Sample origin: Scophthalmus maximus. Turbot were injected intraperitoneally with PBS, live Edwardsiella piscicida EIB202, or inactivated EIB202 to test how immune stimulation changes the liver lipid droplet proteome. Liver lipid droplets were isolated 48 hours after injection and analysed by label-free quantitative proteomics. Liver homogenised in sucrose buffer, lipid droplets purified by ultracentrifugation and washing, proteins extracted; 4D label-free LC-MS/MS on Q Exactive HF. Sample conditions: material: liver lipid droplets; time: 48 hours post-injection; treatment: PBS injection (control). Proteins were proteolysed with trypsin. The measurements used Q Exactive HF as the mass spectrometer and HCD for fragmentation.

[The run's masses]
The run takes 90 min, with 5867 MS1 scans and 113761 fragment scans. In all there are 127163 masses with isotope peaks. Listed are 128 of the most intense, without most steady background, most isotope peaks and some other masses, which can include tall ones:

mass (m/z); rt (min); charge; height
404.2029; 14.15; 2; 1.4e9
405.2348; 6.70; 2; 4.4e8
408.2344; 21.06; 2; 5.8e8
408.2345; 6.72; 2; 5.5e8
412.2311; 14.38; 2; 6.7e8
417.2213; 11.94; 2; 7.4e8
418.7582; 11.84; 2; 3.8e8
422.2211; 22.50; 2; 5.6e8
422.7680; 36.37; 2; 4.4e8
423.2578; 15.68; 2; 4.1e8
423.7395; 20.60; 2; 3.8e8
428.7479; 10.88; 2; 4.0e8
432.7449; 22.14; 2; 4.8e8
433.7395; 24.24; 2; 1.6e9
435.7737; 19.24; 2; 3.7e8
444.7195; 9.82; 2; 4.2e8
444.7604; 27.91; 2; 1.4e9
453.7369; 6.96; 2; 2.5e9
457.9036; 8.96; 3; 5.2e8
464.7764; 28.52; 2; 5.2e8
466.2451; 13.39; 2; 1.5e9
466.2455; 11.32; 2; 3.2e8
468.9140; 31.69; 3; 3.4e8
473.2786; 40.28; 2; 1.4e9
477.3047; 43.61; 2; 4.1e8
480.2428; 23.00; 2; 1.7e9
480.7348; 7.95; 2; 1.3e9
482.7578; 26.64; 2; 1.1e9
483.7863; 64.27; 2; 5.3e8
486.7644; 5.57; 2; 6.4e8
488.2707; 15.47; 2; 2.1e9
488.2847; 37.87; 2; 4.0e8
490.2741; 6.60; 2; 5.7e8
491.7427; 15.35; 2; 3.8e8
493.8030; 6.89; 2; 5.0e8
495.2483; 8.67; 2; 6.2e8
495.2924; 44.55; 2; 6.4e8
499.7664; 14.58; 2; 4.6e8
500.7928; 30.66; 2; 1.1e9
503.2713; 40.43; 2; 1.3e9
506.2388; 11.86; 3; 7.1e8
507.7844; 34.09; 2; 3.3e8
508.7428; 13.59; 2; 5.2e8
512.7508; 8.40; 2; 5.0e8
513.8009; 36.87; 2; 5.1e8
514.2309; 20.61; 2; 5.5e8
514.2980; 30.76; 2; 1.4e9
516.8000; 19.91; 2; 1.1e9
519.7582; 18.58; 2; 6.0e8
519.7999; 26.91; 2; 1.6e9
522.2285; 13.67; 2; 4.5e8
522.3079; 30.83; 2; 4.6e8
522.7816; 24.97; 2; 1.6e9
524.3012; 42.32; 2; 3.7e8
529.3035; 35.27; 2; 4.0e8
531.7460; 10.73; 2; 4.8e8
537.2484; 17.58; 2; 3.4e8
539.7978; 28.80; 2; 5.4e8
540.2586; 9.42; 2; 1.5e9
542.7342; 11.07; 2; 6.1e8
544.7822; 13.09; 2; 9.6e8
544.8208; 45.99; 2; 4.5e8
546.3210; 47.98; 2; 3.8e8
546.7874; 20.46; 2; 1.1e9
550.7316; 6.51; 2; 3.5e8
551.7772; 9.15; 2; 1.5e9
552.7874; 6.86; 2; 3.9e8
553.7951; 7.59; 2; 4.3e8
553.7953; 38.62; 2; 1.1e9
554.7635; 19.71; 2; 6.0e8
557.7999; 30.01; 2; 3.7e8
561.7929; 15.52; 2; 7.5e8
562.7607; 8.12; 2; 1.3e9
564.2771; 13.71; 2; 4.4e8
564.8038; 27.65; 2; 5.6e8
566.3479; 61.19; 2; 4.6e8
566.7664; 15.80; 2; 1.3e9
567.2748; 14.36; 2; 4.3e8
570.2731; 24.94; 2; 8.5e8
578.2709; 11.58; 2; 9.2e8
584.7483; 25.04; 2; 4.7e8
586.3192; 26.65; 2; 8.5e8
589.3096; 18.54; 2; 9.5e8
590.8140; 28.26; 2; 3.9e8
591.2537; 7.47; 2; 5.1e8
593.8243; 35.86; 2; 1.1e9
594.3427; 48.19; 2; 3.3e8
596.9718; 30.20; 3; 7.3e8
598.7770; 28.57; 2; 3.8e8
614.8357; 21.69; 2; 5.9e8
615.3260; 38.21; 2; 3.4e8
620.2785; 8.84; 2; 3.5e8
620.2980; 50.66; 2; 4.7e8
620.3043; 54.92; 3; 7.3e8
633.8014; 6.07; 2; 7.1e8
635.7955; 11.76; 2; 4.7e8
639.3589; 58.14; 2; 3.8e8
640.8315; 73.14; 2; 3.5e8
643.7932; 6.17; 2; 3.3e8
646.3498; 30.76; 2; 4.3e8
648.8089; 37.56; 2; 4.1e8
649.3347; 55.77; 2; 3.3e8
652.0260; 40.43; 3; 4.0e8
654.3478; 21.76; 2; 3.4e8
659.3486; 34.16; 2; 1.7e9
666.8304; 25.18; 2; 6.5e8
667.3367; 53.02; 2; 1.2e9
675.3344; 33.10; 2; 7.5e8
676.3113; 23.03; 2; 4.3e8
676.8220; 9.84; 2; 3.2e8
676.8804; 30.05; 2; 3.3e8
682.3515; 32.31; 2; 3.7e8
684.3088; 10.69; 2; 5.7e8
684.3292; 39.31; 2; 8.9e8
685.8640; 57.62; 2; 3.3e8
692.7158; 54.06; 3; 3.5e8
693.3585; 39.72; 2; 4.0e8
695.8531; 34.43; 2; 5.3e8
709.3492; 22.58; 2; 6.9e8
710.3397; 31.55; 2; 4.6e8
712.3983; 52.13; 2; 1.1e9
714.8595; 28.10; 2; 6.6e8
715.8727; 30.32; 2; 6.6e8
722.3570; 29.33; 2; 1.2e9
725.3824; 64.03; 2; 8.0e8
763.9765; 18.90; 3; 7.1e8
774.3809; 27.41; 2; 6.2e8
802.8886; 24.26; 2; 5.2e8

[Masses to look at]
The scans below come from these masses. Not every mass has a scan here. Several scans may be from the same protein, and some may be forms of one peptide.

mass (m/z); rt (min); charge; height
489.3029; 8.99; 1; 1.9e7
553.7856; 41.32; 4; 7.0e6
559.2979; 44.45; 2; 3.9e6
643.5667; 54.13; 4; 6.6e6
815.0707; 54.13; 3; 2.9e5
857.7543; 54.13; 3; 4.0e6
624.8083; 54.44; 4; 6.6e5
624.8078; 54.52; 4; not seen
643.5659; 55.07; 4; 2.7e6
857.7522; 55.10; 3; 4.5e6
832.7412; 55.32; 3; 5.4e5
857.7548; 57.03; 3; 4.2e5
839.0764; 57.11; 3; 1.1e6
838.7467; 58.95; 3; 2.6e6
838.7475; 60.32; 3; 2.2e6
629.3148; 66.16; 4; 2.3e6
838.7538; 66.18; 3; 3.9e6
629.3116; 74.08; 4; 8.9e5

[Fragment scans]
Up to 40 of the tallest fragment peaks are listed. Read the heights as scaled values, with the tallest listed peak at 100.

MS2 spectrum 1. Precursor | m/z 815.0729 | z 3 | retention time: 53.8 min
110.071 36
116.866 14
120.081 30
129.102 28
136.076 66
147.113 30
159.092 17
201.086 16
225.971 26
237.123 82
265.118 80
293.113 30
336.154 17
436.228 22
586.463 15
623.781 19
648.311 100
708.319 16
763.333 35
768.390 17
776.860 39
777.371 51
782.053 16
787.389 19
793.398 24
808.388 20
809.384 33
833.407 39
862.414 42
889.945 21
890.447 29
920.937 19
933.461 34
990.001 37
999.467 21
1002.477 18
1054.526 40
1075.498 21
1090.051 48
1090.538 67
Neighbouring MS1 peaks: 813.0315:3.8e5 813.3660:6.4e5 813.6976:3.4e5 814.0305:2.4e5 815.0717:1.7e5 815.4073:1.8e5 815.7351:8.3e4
Assignment: TYAELSILHSDTLHVDPDNFR
Estimated probability: 0.99
Labelled peaks: 648.311 -> y5+ | 237.123 -> a2+ | 265.118 -> b2+ | 136.076 -> imm(Y) | 1090.051 -> y19++ | 862.414 -> y7+ | 1054.526 -> y18++ | 776.860 -> y13++ | 833.407 -> y14++ | 990.001 -> y17++ | 110.071 -> imm(H) | 763.333 -> y6+ | 933.461 -> y16++ | 809.384 -> parent-NH3+++ | 120.081 -> imm(F) | 890.447 -> y15++ iso1 | 436.228 -> y3+ | 889.945 -> y15++ | 999.467 -> y8+ | 336.154 -> b3+ | 708.319 -> y12++ | 201.086 -> int(AE)

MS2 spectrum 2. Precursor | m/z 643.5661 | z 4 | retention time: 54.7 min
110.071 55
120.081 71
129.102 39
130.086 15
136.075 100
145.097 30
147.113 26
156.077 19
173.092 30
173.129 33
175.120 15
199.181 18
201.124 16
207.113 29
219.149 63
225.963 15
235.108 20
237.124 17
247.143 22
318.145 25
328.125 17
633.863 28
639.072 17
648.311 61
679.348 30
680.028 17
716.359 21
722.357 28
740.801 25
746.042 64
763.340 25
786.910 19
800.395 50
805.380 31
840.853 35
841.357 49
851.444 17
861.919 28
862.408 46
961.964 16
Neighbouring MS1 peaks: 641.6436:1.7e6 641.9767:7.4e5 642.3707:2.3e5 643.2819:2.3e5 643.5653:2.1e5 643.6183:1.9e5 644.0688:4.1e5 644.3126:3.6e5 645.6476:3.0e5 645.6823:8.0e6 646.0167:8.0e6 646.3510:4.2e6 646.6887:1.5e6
Assignment: ATYAELSILH(+57.02)SDTLHVDPDNFR
Estimated probability: 0.35
Lower-ranked matches: ATYAELSILHSDTLH(+57.02)VDPDNFR (confidence 0.30); ATYAELSILHSD(+57.02)TLHVDPDNFR (confidence 0.05)
Labelled peaks for the first candidate: 136.075 -> imm(Y) | 120.081 -> imm(F) | 746.042 -> y19+++ | 648.311 -> y5+ | 110.071 -> imm(H) | 800.395 -> y20+++ | 862.408 -> y7+ | 173.129 -> int(LS-CO) | 805.380 -> y13++ | 173.092 -> b2+ | 145.097 -> a2+ | 679.348 -> y17+++ | 207.113 -> int(YA-CO) | 861.919 -> y14++ | 722.357 -> y18+++ | 318.145 -> b3-H2O+ | 763.340 -> y6+ | 235.108 -> int(YA) | 786.910 -> b14++ | 639.072 -> parent-H2O++++ | 201.124 -> int(LS) | 961.964 -> y16++ | 175.120 -> y1+

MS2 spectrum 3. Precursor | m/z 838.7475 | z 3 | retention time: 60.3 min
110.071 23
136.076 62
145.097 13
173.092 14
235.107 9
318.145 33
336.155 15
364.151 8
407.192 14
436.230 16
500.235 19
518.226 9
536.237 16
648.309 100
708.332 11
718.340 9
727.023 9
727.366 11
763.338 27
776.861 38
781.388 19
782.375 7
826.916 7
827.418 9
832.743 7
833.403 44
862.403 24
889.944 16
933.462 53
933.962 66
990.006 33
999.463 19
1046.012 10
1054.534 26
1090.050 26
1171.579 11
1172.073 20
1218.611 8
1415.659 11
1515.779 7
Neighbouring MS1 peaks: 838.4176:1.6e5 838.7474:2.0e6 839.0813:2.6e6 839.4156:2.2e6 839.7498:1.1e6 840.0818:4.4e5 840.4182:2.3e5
Compared with scan 1, this peptide measures about 71.02 Da heavier. The peaks in common include scan 1's y8+, y12++, y13++, y14++, y15++, y16++, y17++ and y19++.
Assignment: ATYAELSILHSDTLHVDPDNFR
Estimated probability: 0.99
Labelled peaks: 648.309 -> y5+ | 933.962 -> b17++ | 136.076 -> imm(Y) | 933.462 -> y16++ | 833.403 -> y14++ | 776.861 -> y13++ | 318.145 -> b3-H2O+ | 990.006 -> y17++ | 763.338 -> y6+ | 1090.050 -> y19++ | 862.403 -> y7+ | 110.071 -> imm(H) | 1172.073 -> y20++ iso1 | 500.235 -> y8++ | 781.388 -> y20+++ | 999.463 -> y8+ | 889.944 -> y15++ | 536.237 -> b5+ | 436.230 -> y3+ | 336.155 -> b3+ | 407.192 -> b4+ | 173.092 -> b2+ | 145.097 -> a2+ | 708.332 -> y12++ | 1415.659 -> y12+ | 1171.579 -> y20++ | 1046.012 -> y18-NH3++ | 827.418 -> b15++ iso1 | 518.226 -> b5-H2O+ | 718.340 -> b7-H2O+ | 235.107 -> int(YA) | 364.151 -> int(YAE) | 832.743 -> parent-H2O+++ | 1515.779 -> b14+ | 826.916 -> b15++

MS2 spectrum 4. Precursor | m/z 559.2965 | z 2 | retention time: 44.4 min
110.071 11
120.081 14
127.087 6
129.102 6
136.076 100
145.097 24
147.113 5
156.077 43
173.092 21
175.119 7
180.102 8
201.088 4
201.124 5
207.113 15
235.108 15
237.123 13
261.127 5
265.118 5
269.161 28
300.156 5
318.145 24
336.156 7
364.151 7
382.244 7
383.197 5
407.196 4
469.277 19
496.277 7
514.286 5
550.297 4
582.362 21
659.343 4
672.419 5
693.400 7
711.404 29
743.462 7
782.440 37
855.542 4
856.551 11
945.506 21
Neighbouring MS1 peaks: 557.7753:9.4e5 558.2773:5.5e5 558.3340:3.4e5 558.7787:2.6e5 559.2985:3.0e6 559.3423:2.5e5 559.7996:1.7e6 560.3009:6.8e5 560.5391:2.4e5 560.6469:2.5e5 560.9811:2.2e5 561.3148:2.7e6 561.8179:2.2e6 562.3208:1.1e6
Against scan 3, the neutral mass is about 1396.64 Da lighter. Shared peaks include scan 3's b2+, b3+ and b4+.
Assignment: ATYAELSILH
Estimated probability: 0.99
Labelled peaks: 136.076 -> imm(Y) | 156.077 -> y1+ | 782.440 -> y7+ | 711.404 -> y6+ | 269.161 -> y2+ | 145.097 -> a2+ | 318.145 -> b3-H2O+ | 582.362 -> y5+ | 945.506 -> y8+ | 173.092 -> b2+ | 469.277 -> y4+ | 207.113 -> int(YA-CO) | 235.108 -> int(YA) | 237.123 -> int(TY-CO) | 110.071 -> imm(H) | 693.400 -> y6-H2O+ | 382.244 -> y3+ | 336.156 -> b3+ | 364.151 -> int(YAE) | 201.124 -> int(LS) | 265.118 -> int(TY) | 550.297 -> parent-H2O++ | 201.088 -> int(AE) | 407.196 -> b4+

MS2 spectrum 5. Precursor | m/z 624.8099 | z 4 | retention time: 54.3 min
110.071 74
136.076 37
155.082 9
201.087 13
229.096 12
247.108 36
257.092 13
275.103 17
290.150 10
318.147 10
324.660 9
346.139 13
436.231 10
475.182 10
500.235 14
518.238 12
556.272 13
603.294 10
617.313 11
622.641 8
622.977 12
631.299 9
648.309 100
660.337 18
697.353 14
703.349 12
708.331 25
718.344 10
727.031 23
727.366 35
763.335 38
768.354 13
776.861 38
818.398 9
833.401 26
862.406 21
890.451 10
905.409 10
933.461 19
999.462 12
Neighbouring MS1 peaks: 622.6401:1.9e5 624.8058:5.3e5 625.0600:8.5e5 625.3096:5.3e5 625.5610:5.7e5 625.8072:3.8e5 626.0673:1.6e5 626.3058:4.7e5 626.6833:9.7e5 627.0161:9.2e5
Against scan 3, the neutral mass is about 18.01 Da lighter. The peaks in common include scan 3's y6+, y7+, y8+, y8++, y12++, y13++, y14++ and y16++. Moved by the same mass: that scan's b2+ to 155.082, b3+ to 318.147.
Assignment: AT(-18.01)YAELSILHSDTLHVDPDNFR
Estimated probability: 0.65
Lower-ranked matches: ATYAE(-18.01)LSILHSDTLHVDPDNFR (confidence 0.15)
Labelled peaks for the first candidate: 648.309 -> y5+ | 110.071 -> imm(H) | 763.335 -> y6+ | 776.861 -> y13++ | 136.076 -> imm(Y) | 247.108 -> int(T(-18.01)Y) | 727.366 -> y19+++ iso1 | 833.401 -> y14++ | 708.331 -> y12++ | 727.031 -> y19+++ | 862.406 -> y7+ | 933.461 -> y16++ | 660.337 -> y17+++ | 500.235 -> y8++ | 201.087 -> int(AE) | 768.354 -> y13-NH3++ | 703.349 -> y18+++ | 518.238 -> y13+++ | 999.462 -> y8+ | 622.977 -> y16+++ iso1 | 229.096 -> int(T(-18.01)Y-H2O) | 318.147 -> b3+ | 290.150 -> a3+ | 436.231 -> y3+ | 718.344 -> b7+ | 155.082 -> b2+ | 324.660 -> y5++ | 622.641 -> y16+++

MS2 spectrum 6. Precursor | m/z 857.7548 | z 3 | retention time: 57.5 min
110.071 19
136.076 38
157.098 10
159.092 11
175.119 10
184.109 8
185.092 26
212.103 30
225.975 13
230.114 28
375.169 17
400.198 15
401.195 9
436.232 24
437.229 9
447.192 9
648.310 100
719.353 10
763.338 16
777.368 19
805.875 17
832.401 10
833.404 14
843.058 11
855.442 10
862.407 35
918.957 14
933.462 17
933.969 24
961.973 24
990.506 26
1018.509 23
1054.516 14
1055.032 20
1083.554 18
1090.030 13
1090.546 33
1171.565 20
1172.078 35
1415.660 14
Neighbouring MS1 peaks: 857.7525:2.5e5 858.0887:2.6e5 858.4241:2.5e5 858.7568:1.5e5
Assignment: not identified

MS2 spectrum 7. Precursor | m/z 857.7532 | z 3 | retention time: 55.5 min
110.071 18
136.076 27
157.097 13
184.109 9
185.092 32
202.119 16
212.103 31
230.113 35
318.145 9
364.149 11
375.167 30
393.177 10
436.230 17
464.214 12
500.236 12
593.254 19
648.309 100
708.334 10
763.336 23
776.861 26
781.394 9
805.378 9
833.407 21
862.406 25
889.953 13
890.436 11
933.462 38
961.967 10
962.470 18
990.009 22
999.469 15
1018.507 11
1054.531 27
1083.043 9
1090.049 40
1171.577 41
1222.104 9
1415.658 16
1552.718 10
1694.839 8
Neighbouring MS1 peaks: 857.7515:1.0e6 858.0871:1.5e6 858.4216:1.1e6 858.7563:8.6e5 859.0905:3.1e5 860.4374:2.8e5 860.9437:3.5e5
Compared with scan 3, this peptide measures about 57.02 Da heavier. Shared peaks include scan 3's y12++, y13++, y14++, y15++, y16++, y17++, y19++ and y20++. Shifted by that mass, divided by the ion's charge: that scan's b2+ to 230.113, b3+ to 393.177, b4+ to 464.214, b5+ to 593.254, b17++ to 962.470.
Assignment: (+57.02)-ATYAELSILHSDTLHVDPDNFR
Estimated probability: 0.85
Labelled peaks: 648.309 -> y5+ | 1171.577 -> y20++ | 1090.049 -> y19++ | 933.462 -> y16++ | 230.113 -> b2+ | 212.103 -> b2-H2O+ | 375.167 -> b3-H2O+ | 136.076 -> imm(Y) | 1054.531 -> y18++ | 776.861 -> y13++ | 862.406 -> y7+ | 763.336 -> y6+ | 990.009 -> y17++ | 833.407 -> y14++ | 593.254 -> b5+ | 962.470 -> b17++ | 110.071 -> imm(H) | 436.230 -> y3+ | 1415.658 -> y12+ | 202.119 -> a2+ | 999.469 -> y8+ | 889.953 -> y15++ | 500.236 -> y8++ | 464.214 -> b4+ | 364.149 -> int(YAE) | 393.177 -> b3+ | 708.334 -> y12++ | 1552.718 -> y13+ | 1222.104 -> y21++

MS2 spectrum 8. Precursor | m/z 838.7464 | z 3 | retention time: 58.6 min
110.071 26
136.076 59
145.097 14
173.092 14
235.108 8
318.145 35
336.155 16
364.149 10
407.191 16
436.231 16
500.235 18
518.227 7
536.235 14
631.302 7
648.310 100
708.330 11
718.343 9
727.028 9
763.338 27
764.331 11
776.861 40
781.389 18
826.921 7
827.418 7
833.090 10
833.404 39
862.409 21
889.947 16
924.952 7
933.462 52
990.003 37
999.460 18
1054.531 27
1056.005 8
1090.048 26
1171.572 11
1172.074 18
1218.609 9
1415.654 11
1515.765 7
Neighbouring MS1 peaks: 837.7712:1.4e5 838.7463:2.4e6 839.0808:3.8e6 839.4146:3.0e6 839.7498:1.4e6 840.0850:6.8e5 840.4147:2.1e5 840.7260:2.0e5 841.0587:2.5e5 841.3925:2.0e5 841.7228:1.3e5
Same precursor as scan 3, but 2 min earlier. The peaks in common include scan 3's y13++, y14++, y15++, y16++, y17++, y19++, y20++ and y20+++.
Assignment: ATYAELSILHSDTLHVDPDNFR
Estimated probability: 0.99
Labelled peaks: 648.310 -> y5+ | 136.076 -> imm(Y) | 933.462 -> y16++ | 776.861 -> y13++ | 833.404 -> y14++ | 990.003 -> y17++ | 318.145 -> b3-H2O+ | 763.338 -> y6+ | 1054.531 -> y18++ | 110.071 -> imm(H) | 1090.048 -> y19++ | 862.409 -> y7+ | 1172.074 -> y20++ iso1 | 500.235 -> y8++ | 781.389 -> y20+++ | 999.460 -> y8+ | 436.231 -> y3+ | 336.155 -> b3+ | 407.191 -> b4+ | 889.947 -> y15++ | 145.097 -> a2+ | 173.092 -> b2+ | 536.235 -> b5+ | 1171.572 -> y20++ | 1415.654 -> y12+ | 708.330 -> y12++ | 364.149 -> int(YAE) | 727.028 -> y19+++ | 718.343 -> b7-H2O+ | 235.108 -> int(YA) | 827.418 -> b15++ iso1 | 924.952 -> b17-H2O++ | 518.227 -> b5-H2O+ | 1515.765 -> b14+ | 631.302 -> b6-H2O+ | 826.921 -> b15++

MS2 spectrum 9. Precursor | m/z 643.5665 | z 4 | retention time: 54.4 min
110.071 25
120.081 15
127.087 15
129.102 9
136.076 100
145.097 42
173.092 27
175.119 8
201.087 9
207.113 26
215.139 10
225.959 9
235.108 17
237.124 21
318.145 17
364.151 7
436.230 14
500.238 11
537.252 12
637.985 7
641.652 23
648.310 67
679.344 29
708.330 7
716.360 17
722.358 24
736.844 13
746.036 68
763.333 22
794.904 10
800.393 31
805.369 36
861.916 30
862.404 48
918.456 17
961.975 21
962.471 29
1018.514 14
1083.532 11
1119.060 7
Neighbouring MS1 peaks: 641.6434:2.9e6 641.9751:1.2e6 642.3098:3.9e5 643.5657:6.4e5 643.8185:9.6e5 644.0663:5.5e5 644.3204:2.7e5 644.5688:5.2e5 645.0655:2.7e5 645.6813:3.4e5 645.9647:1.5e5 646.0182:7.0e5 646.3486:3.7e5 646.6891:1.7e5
The same neutral mass as scan 7, at another charge. A modification may sit on another residue here, which would move the fragments between the two sites. Recurring here: that scan's b17++, y3+, y5+, y6+, y7+, y8++ and y12++.
Assignment: ATYAELSILH(+57.02)SDTLHVDPDNFR
Estimated probability: 0.60
Lower-ranked matches: ATYAELSILHSD(+57.02)TLHVDPDNFR (confidence 0.05); ATYAELSILHSDTLH(+57.02)VDPDNFR (confidence 0.05)
Labelled peaks for the first candidate: 136.076 -> imm(Y) | 746.036 -> y19+++ | 648.310 -> y5+ | 862.404 -> y7+ | 145.097 -> a2+ | 805.369 -> y13++ | 800.393 -> y20+++ | 861.916 -> y14++ | 962.471 -> b17++ | 679.344 -> y17+++ | 173.092 -> b2+ | 207.113 -> int(YA-CO) | 110.071 -> imm(H) | 722.358 -> y18+++ | 641.652 -> y16+++ | 763.333 -> y6+ | 961.975 -> y16++ | 235.108 -> int(YA) | 918.456 -> y15++ | 318.145 -> b3-H2O+ | 120.081 -> imm(F) | 1018.514 -> y17++ | 436.230 -> y3+ | 537.252 -> y13+++ | 500.238 -> y8++ | 215.139 -> int(TL) | 201.087 -> int(AE) | 175.119 -> y1+ | 364.151 -> int(YAE) | 708.330 -> y12++

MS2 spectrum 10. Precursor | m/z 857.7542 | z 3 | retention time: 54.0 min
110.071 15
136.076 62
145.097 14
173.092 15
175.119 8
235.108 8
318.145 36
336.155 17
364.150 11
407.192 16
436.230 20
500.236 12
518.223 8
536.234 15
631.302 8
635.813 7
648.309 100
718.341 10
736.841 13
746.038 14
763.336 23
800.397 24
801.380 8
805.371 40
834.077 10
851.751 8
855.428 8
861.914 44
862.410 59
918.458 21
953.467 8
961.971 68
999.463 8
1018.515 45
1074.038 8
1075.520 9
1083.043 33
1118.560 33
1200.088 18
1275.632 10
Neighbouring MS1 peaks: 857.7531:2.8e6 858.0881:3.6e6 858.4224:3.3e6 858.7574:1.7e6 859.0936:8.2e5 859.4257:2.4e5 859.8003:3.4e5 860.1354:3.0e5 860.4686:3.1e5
Assignment: not identified

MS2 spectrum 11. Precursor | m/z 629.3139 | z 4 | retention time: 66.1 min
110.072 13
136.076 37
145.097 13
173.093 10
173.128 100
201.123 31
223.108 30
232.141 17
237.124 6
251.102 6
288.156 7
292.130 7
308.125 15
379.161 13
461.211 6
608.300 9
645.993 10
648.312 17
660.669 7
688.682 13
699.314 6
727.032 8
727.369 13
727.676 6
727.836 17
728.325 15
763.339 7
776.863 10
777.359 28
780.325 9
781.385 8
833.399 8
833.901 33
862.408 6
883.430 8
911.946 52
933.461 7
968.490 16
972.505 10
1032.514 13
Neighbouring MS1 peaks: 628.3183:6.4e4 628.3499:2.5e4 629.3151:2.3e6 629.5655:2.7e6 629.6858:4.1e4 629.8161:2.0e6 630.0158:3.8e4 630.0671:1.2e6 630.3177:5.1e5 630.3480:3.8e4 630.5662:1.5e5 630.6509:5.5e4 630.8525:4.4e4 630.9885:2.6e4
The same neutral mass as scan 3, at another charge, but 6 min later. Recurring here: scan 3's b2+, y5+, y6+, y7+, y13++, y14++, y16++ and y20+++.
Assignment: ATYAELSILHSDTLHVDPDNFR
Estimated probability: 0.90
Labelled peaks: 136.076 -> imm(Y) | 648.312 -> y5+ | 110.072 -> imm(H) | 145.097 -> a2+ | 727.369 -> y19+++ iso1 | 173.093 -> b2+ | 776.863 -> y13++ | 727.032 -> y19+++ | 781.385 -> y20+++ | 833.399 -> y14++ | 933.461 -> y16++ | 763.339 -> y6+ | 862.408 -> y7+

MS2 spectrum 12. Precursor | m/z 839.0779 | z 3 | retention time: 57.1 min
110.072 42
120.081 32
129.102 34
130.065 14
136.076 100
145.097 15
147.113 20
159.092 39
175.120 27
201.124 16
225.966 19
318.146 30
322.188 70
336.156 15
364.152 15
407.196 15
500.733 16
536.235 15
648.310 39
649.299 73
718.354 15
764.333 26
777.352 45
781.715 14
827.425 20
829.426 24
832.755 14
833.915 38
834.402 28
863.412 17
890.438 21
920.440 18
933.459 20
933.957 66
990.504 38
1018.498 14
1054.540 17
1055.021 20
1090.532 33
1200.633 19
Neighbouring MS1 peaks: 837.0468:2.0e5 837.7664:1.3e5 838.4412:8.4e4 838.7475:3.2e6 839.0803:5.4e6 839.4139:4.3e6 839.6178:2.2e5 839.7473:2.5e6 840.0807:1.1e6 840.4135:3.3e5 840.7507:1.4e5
Relative to scan 11, the neutral mass is about 0.99 Da heavier. Shifted by that mass, divided by the ion's charge: scan 11's y5+ to 649.299, y6+ to 764.333, y13++ to 777.352, y20+++ to 781.715.
Assignment: ATYAELSILHSDTLHVDPDN(+0.98)FR
Estimated probability: 0.90
Labelled peaks: 136.076 -> imm(Y) | 649.299 -> y5+ | 322.188 -> y2+ | 933.957 -> b17++ | 777.352 -> y13++ | 110.072 -> imm(H) | 990.504 -> y17++ | 1090.532 -> y19++ | 120.081 -> imm(F) | 318.146 -> b3-H2O+ | 175.120 -> y1+ | 764.333 -> y6+ | 890.438 -> y15++ | 1055.021 -> y18++ | 500.733 -> y8++ | 201.124 -> int(LS) | 718.354 -> b7-H2O+ | 536.235 -> b5+ | 145.097 -> a2+ | 364.152 -> int(YAE) | 336.156 -> b3+ | 407.196 -> b4+ | 781.715 -> y20+++

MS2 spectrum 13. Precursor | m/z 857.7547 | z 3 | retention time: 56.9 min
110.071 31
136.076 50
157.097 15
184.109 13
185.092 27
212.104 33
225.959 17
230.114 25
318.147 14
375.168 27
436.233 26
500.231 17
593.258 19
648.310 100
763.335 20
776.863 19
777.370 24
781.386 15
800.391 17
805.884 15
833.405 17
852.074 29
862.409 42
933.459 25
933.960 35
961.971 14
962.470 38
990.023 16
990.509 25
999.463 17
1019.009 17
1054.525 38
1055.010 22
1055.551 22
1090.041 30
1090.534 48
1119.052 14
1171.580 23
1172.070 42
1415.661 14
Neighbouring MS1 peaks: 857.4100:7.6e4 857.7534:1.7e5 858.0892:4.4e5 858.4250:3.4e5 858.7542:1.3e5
The same precursor as scan 7. The peaks in common include that scan's y8++, y12+, y13++, y14++, y16++, y18++, y19++ and y20++.
Assignment: (+57.02)-ATYAELSILHSDTLHVDPDNFR
Estimated probability: 0.65
Labelled peaks: 648.310 -> y5+ | 136.076 -> imm(Y) | 1090.534 -> y19++ iso1 | 862.409 -> y7+ | 962.470 -> b17++ | 1054.525 -> y18++ | 933.960 -> y16++ iso1 | 212.104 -> b2-H2O+ | 110.071 -> imm(H) | 1090.041 -> y19++ | 852.074 -> parent-NH3+++ | 375.168 -> b3-H2O+ | 436.233 -> y3+ | 933.459 -> y16++ | 230.114 -> b2+ | 777.370 -> y13++ iso1 | 1171.580 -> y20++ | 763.335 -> y6+ | 776.863 -> y13++ | 593.258 -> b5+ | 999.463 -> y8+ | 500.231 -> y8++ | 833.405 -> y14++ | 781.386 -> y20+++ | 1415.661 -> y12+

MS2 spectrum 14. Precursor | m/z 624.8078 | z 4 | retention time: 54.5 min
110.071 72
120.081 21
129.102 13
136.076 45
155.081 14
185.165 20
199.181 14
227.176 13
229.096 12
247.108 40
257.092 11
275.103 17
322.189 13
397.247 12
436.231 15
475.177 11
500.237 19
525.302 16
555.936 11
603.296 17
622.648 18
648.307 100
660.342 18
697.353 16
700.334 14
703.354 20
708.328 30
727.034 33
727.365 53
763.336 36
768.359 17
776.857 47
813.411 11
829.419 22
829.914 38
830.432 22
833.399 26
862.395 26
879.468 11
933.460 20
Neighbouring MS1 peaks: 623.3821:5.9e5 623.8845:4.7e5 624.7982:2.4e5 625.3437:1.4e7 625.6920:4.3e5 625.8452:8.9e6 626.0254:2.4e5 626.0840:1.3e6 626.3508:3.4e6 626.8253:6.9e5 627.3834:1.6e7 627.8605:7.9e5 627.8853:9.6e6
Against scan 8, the neutral mass is about 18.02 Da lighter. The peaks in common include scan 8's y6+, y7+, y8++, y12++, y13++, y14++, y16++ and y19+++. Shifted by that mass: scan 8's b2+ to 155.081.
Assignment: AT(-18.01)YAELSILHSDTLHVDPDNFR
Estimated probability: 0.75
Lower-ranked matches: ATYAE(-18.01)LSILHSDTLHVDPDNFR (confidence 0.10)
Labelled peaks for the first candidate: 648.307 -> y5+ | 110.071 -> imm(H) | 727.365 -> y19+++ iso1 | 776.857 -> y13++ | 136.076 -> imm(Y) | 247.108 -> int(T(-18.01)Y) | 763.336 -> y6+ | 727.034 -> y19+++ | 708.328 -> y12++ | 833.399 -> y14++ | 862.395 -> y7+ | 120.081 -> imm(F) | 703.354 -> y18+++ | 933.460 -> y16++ | 500.237 -> y8++ | 660.342 -> y17+++ | 622.648 -> y16+++ | 768.359 -> y13-NH3++ | 436.231 -> y3+ | 199.181 -> int(IL-CO) | 155.081 -> b2+ | 700.334 -> b7-H2O+ | 322.189 -> y2+ | 227.176 -> int(IL) | 229.096 -> int(T(-18.01)Y-H2O) | 555.936 -> y14+++ | 813.411 -> b8-H2O+

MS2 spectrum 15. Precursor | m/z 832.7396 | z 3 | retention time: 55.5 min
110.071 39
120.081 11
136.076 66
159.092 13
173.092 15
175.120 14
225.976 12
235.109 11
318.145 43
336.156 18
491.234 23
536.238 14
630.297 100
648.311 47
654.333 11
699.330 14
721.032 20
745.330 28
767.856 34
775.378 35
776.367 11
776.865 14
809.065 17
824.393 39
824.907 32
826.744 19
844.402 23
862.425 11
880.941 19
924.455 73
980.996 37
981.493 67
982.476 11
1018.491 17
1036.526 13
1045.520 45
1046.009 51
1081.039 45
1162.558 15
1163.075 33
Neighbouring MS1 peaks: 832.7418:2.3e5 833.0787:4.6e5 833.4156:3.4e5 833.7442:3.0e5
Relative to scan 8, the neutral mass is about 18.02 Da lighter. Shared peaks include that scan's b2+, b3+, b5+ and y5+. Moved by the same mass, divided by the ion's charge: scan 8's y6+ to 745.330, y7+ to 844.402, y8++ to 491.234, y12++ to 699.330, y13++ to 767.856.
Assignment: ATYAELSILHSDTLHVD(-18.01)PDNFR
Estimated probability: 0.60
Lower-ranked matches: ATYAELSILHSDTLHVDPD(-18.01)NFR (confidence 0.30)
Labelled peaks for the first candidate: 630.297 -> y5-H2O+ | 924.455 -> y16++ | 981.493 -> y17++ iso1 | 136.076 -> imm(Y) | 648.311 -> y5+ | 1045.520 -> y18++ | 1081.039 -> y19++ | 318.145 -> b3-H2O+ | 110.071 -> imm(H) | 824.393 -> y14++ | 980.996 -> y17++ | 775.378 -> y20+++ | 767.856 -> y13++ | 745.330 -> y6+ | 491.234 -> y8++ | 844.402 -> y7+ | 721.032 -> y19+++ | 880.941 -> y15++ | 826.744 -> parent-H2O+++ | 336.156 -> b3+ | 809.065 -> y21+++ | 173.092 -> b2+ | 1162.558 -> y20++ | 699.330 -> y12++ | 175.120 -> y1+ | 536.238 -> b5+ | 1036.526 -> y18-H2O++ | 120.081 -> imm(F) | 235.109 -> int(YA)

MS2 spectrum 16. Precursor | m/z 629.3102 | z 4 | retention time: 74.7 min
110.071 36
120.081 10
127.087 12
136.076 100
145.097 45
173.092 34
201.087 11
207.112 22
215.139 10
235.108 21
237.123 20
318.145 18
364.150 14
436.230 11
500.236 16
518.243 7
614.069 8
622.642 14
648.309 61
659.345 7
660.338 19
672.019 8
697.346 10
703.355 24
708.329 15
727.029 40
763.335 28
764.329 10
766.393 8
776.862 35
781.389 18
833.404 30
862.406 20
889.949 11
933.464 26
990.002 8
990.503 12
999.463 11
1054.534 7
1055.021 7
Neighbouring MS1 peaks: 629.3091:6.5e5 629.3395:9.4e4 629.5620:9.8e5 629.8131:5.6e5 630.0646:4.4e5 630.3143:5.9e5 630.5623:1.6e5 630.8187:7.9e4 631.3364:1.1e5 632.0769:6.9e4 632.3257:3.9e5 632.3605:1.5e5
Same neutral mass as scan 8, at another charge, but 16 min later. Recurring here: that scan's y13++, y14++, y15++, y16++, y17++, y18++, y19+++ and y20+++.
Assignment: ATYAELSILHSDTLHVDPDNFR
Estimated probability: 0.99
Labelled peaks: 136.076 -> imm(Y) | 648.309 -> y5+ | 145.097 -> a2+ | 727.029 -> y19+++ | 110.071 -> imm(H) | 776.862 -> y13++ | 173.092 -> b2+ | 833.404 -> y14++ | 763.335 -> y6+ | 933.464 -> y16++ | 703.355 -> y18+++ | 207.112 -> int(YA-CO) | 235.108 -> int(YA) | 862.406 -> y7+ | 660.338 -> y17+++ | 318.145 -> b3-H2O+ | 781.389 -> y20+++ | 500.236 -> y8++ | 708.329 -> y12++ | 622.642 -> y16+++ | 364.150 -> int(YAE) | 990.503 -> y17++ iso1 | 889.949 -> y15++ | 436.230 -> y3+ | 999.463 -> y8+ | 201.087 -> int(AE) | 120.081 -> imm(F) | 215.139 -> int(TL) | 990.002 -> y17++ | 1054.534 -> y18++ | 518.243 -> y13+++

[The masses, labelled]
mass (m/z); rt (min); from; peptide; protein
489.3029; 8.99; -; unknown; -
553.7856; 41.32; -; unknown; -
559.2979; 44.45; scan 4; ATYAELSILH; Beta-type globin (A0A2U9CN82)
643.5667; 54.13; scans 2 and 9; ATYAELSILH(+57.02)SDTLHVDPDNFR (uncertain); Beta-type globin (A0A2U9CN82), if the peptide is right
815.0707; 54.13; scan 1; TYAELSILHSDTLHVDPDNFR; Beta-type globin (A0A2U9CN82)
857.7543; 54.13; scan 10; unknown; -
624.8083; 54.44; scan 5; AT(-18.01)YAELSILHSDTLHVDPDNFR (site uncertain); Beta-type globin (A0A2U9CN82)
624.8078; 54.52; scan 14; AT(-18.01)YAELSILHSDTLHVDPDNFR (site uncertain); Beta-type globin (A0A2U9CN82)
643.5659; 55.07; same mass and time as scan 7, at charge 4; (+57.02)-ATYAELSILHSDTLHVDPDNFR; Beta-type globin (A0A2U9CN82)
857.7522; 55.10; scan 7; (+57.02)-ATYAELSILHSDTLHVDPDNFR; Beta-type globin (A0A2U9CN82)
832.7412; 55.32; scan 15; ATYAELSILHSDTLHVD(-18.01)PDNFR (site uncertain); Beta-type globin (A0A2U9CN82)
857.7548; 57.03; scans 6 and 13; (+57.02)-ATYAELSILHSDTLHVDPDNFR (uncertain); Beta-type globin (A0A2U9CN82), if the peptide is right
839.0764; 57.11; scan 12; ATYAELSILHSDTLHVDPDN(+0.98)FR; Beta-type globin (A0A2U9CN82)
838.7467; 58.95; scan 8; ATYAELSILHSDTLHVDPDNFR; Beta-type globin (A0A2U9CN82)
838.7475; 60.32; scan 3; ATYAELSILHSDTLHVDPDNFR; Beta-type globin (A0A2U9CN82)
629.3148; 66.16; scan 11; ATYAELSILHSDTLHVDPDNFR; Beta-type globin (A0A2U9CN82)
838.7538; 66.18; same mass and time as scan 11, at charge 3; ATYAELSILHSDTLHVDPDNFR; Beta-type globin (A0A2U9CN82)
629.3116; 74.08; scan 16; ATYAELSILHSDTLHVDPDNFR; Beta-type globin (A0A2U9CN82)

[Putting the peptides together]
- Scans 1, 3, 4, 5, 7, 8, 11, 12, 14, 15 and 16: 3 peptides of Beta-type globin (SMAX5B_020227, A0A2U9CN82). These scans cover residues 84-105 of its 147 residues. Scans 2, 9 and 13 may belong here too.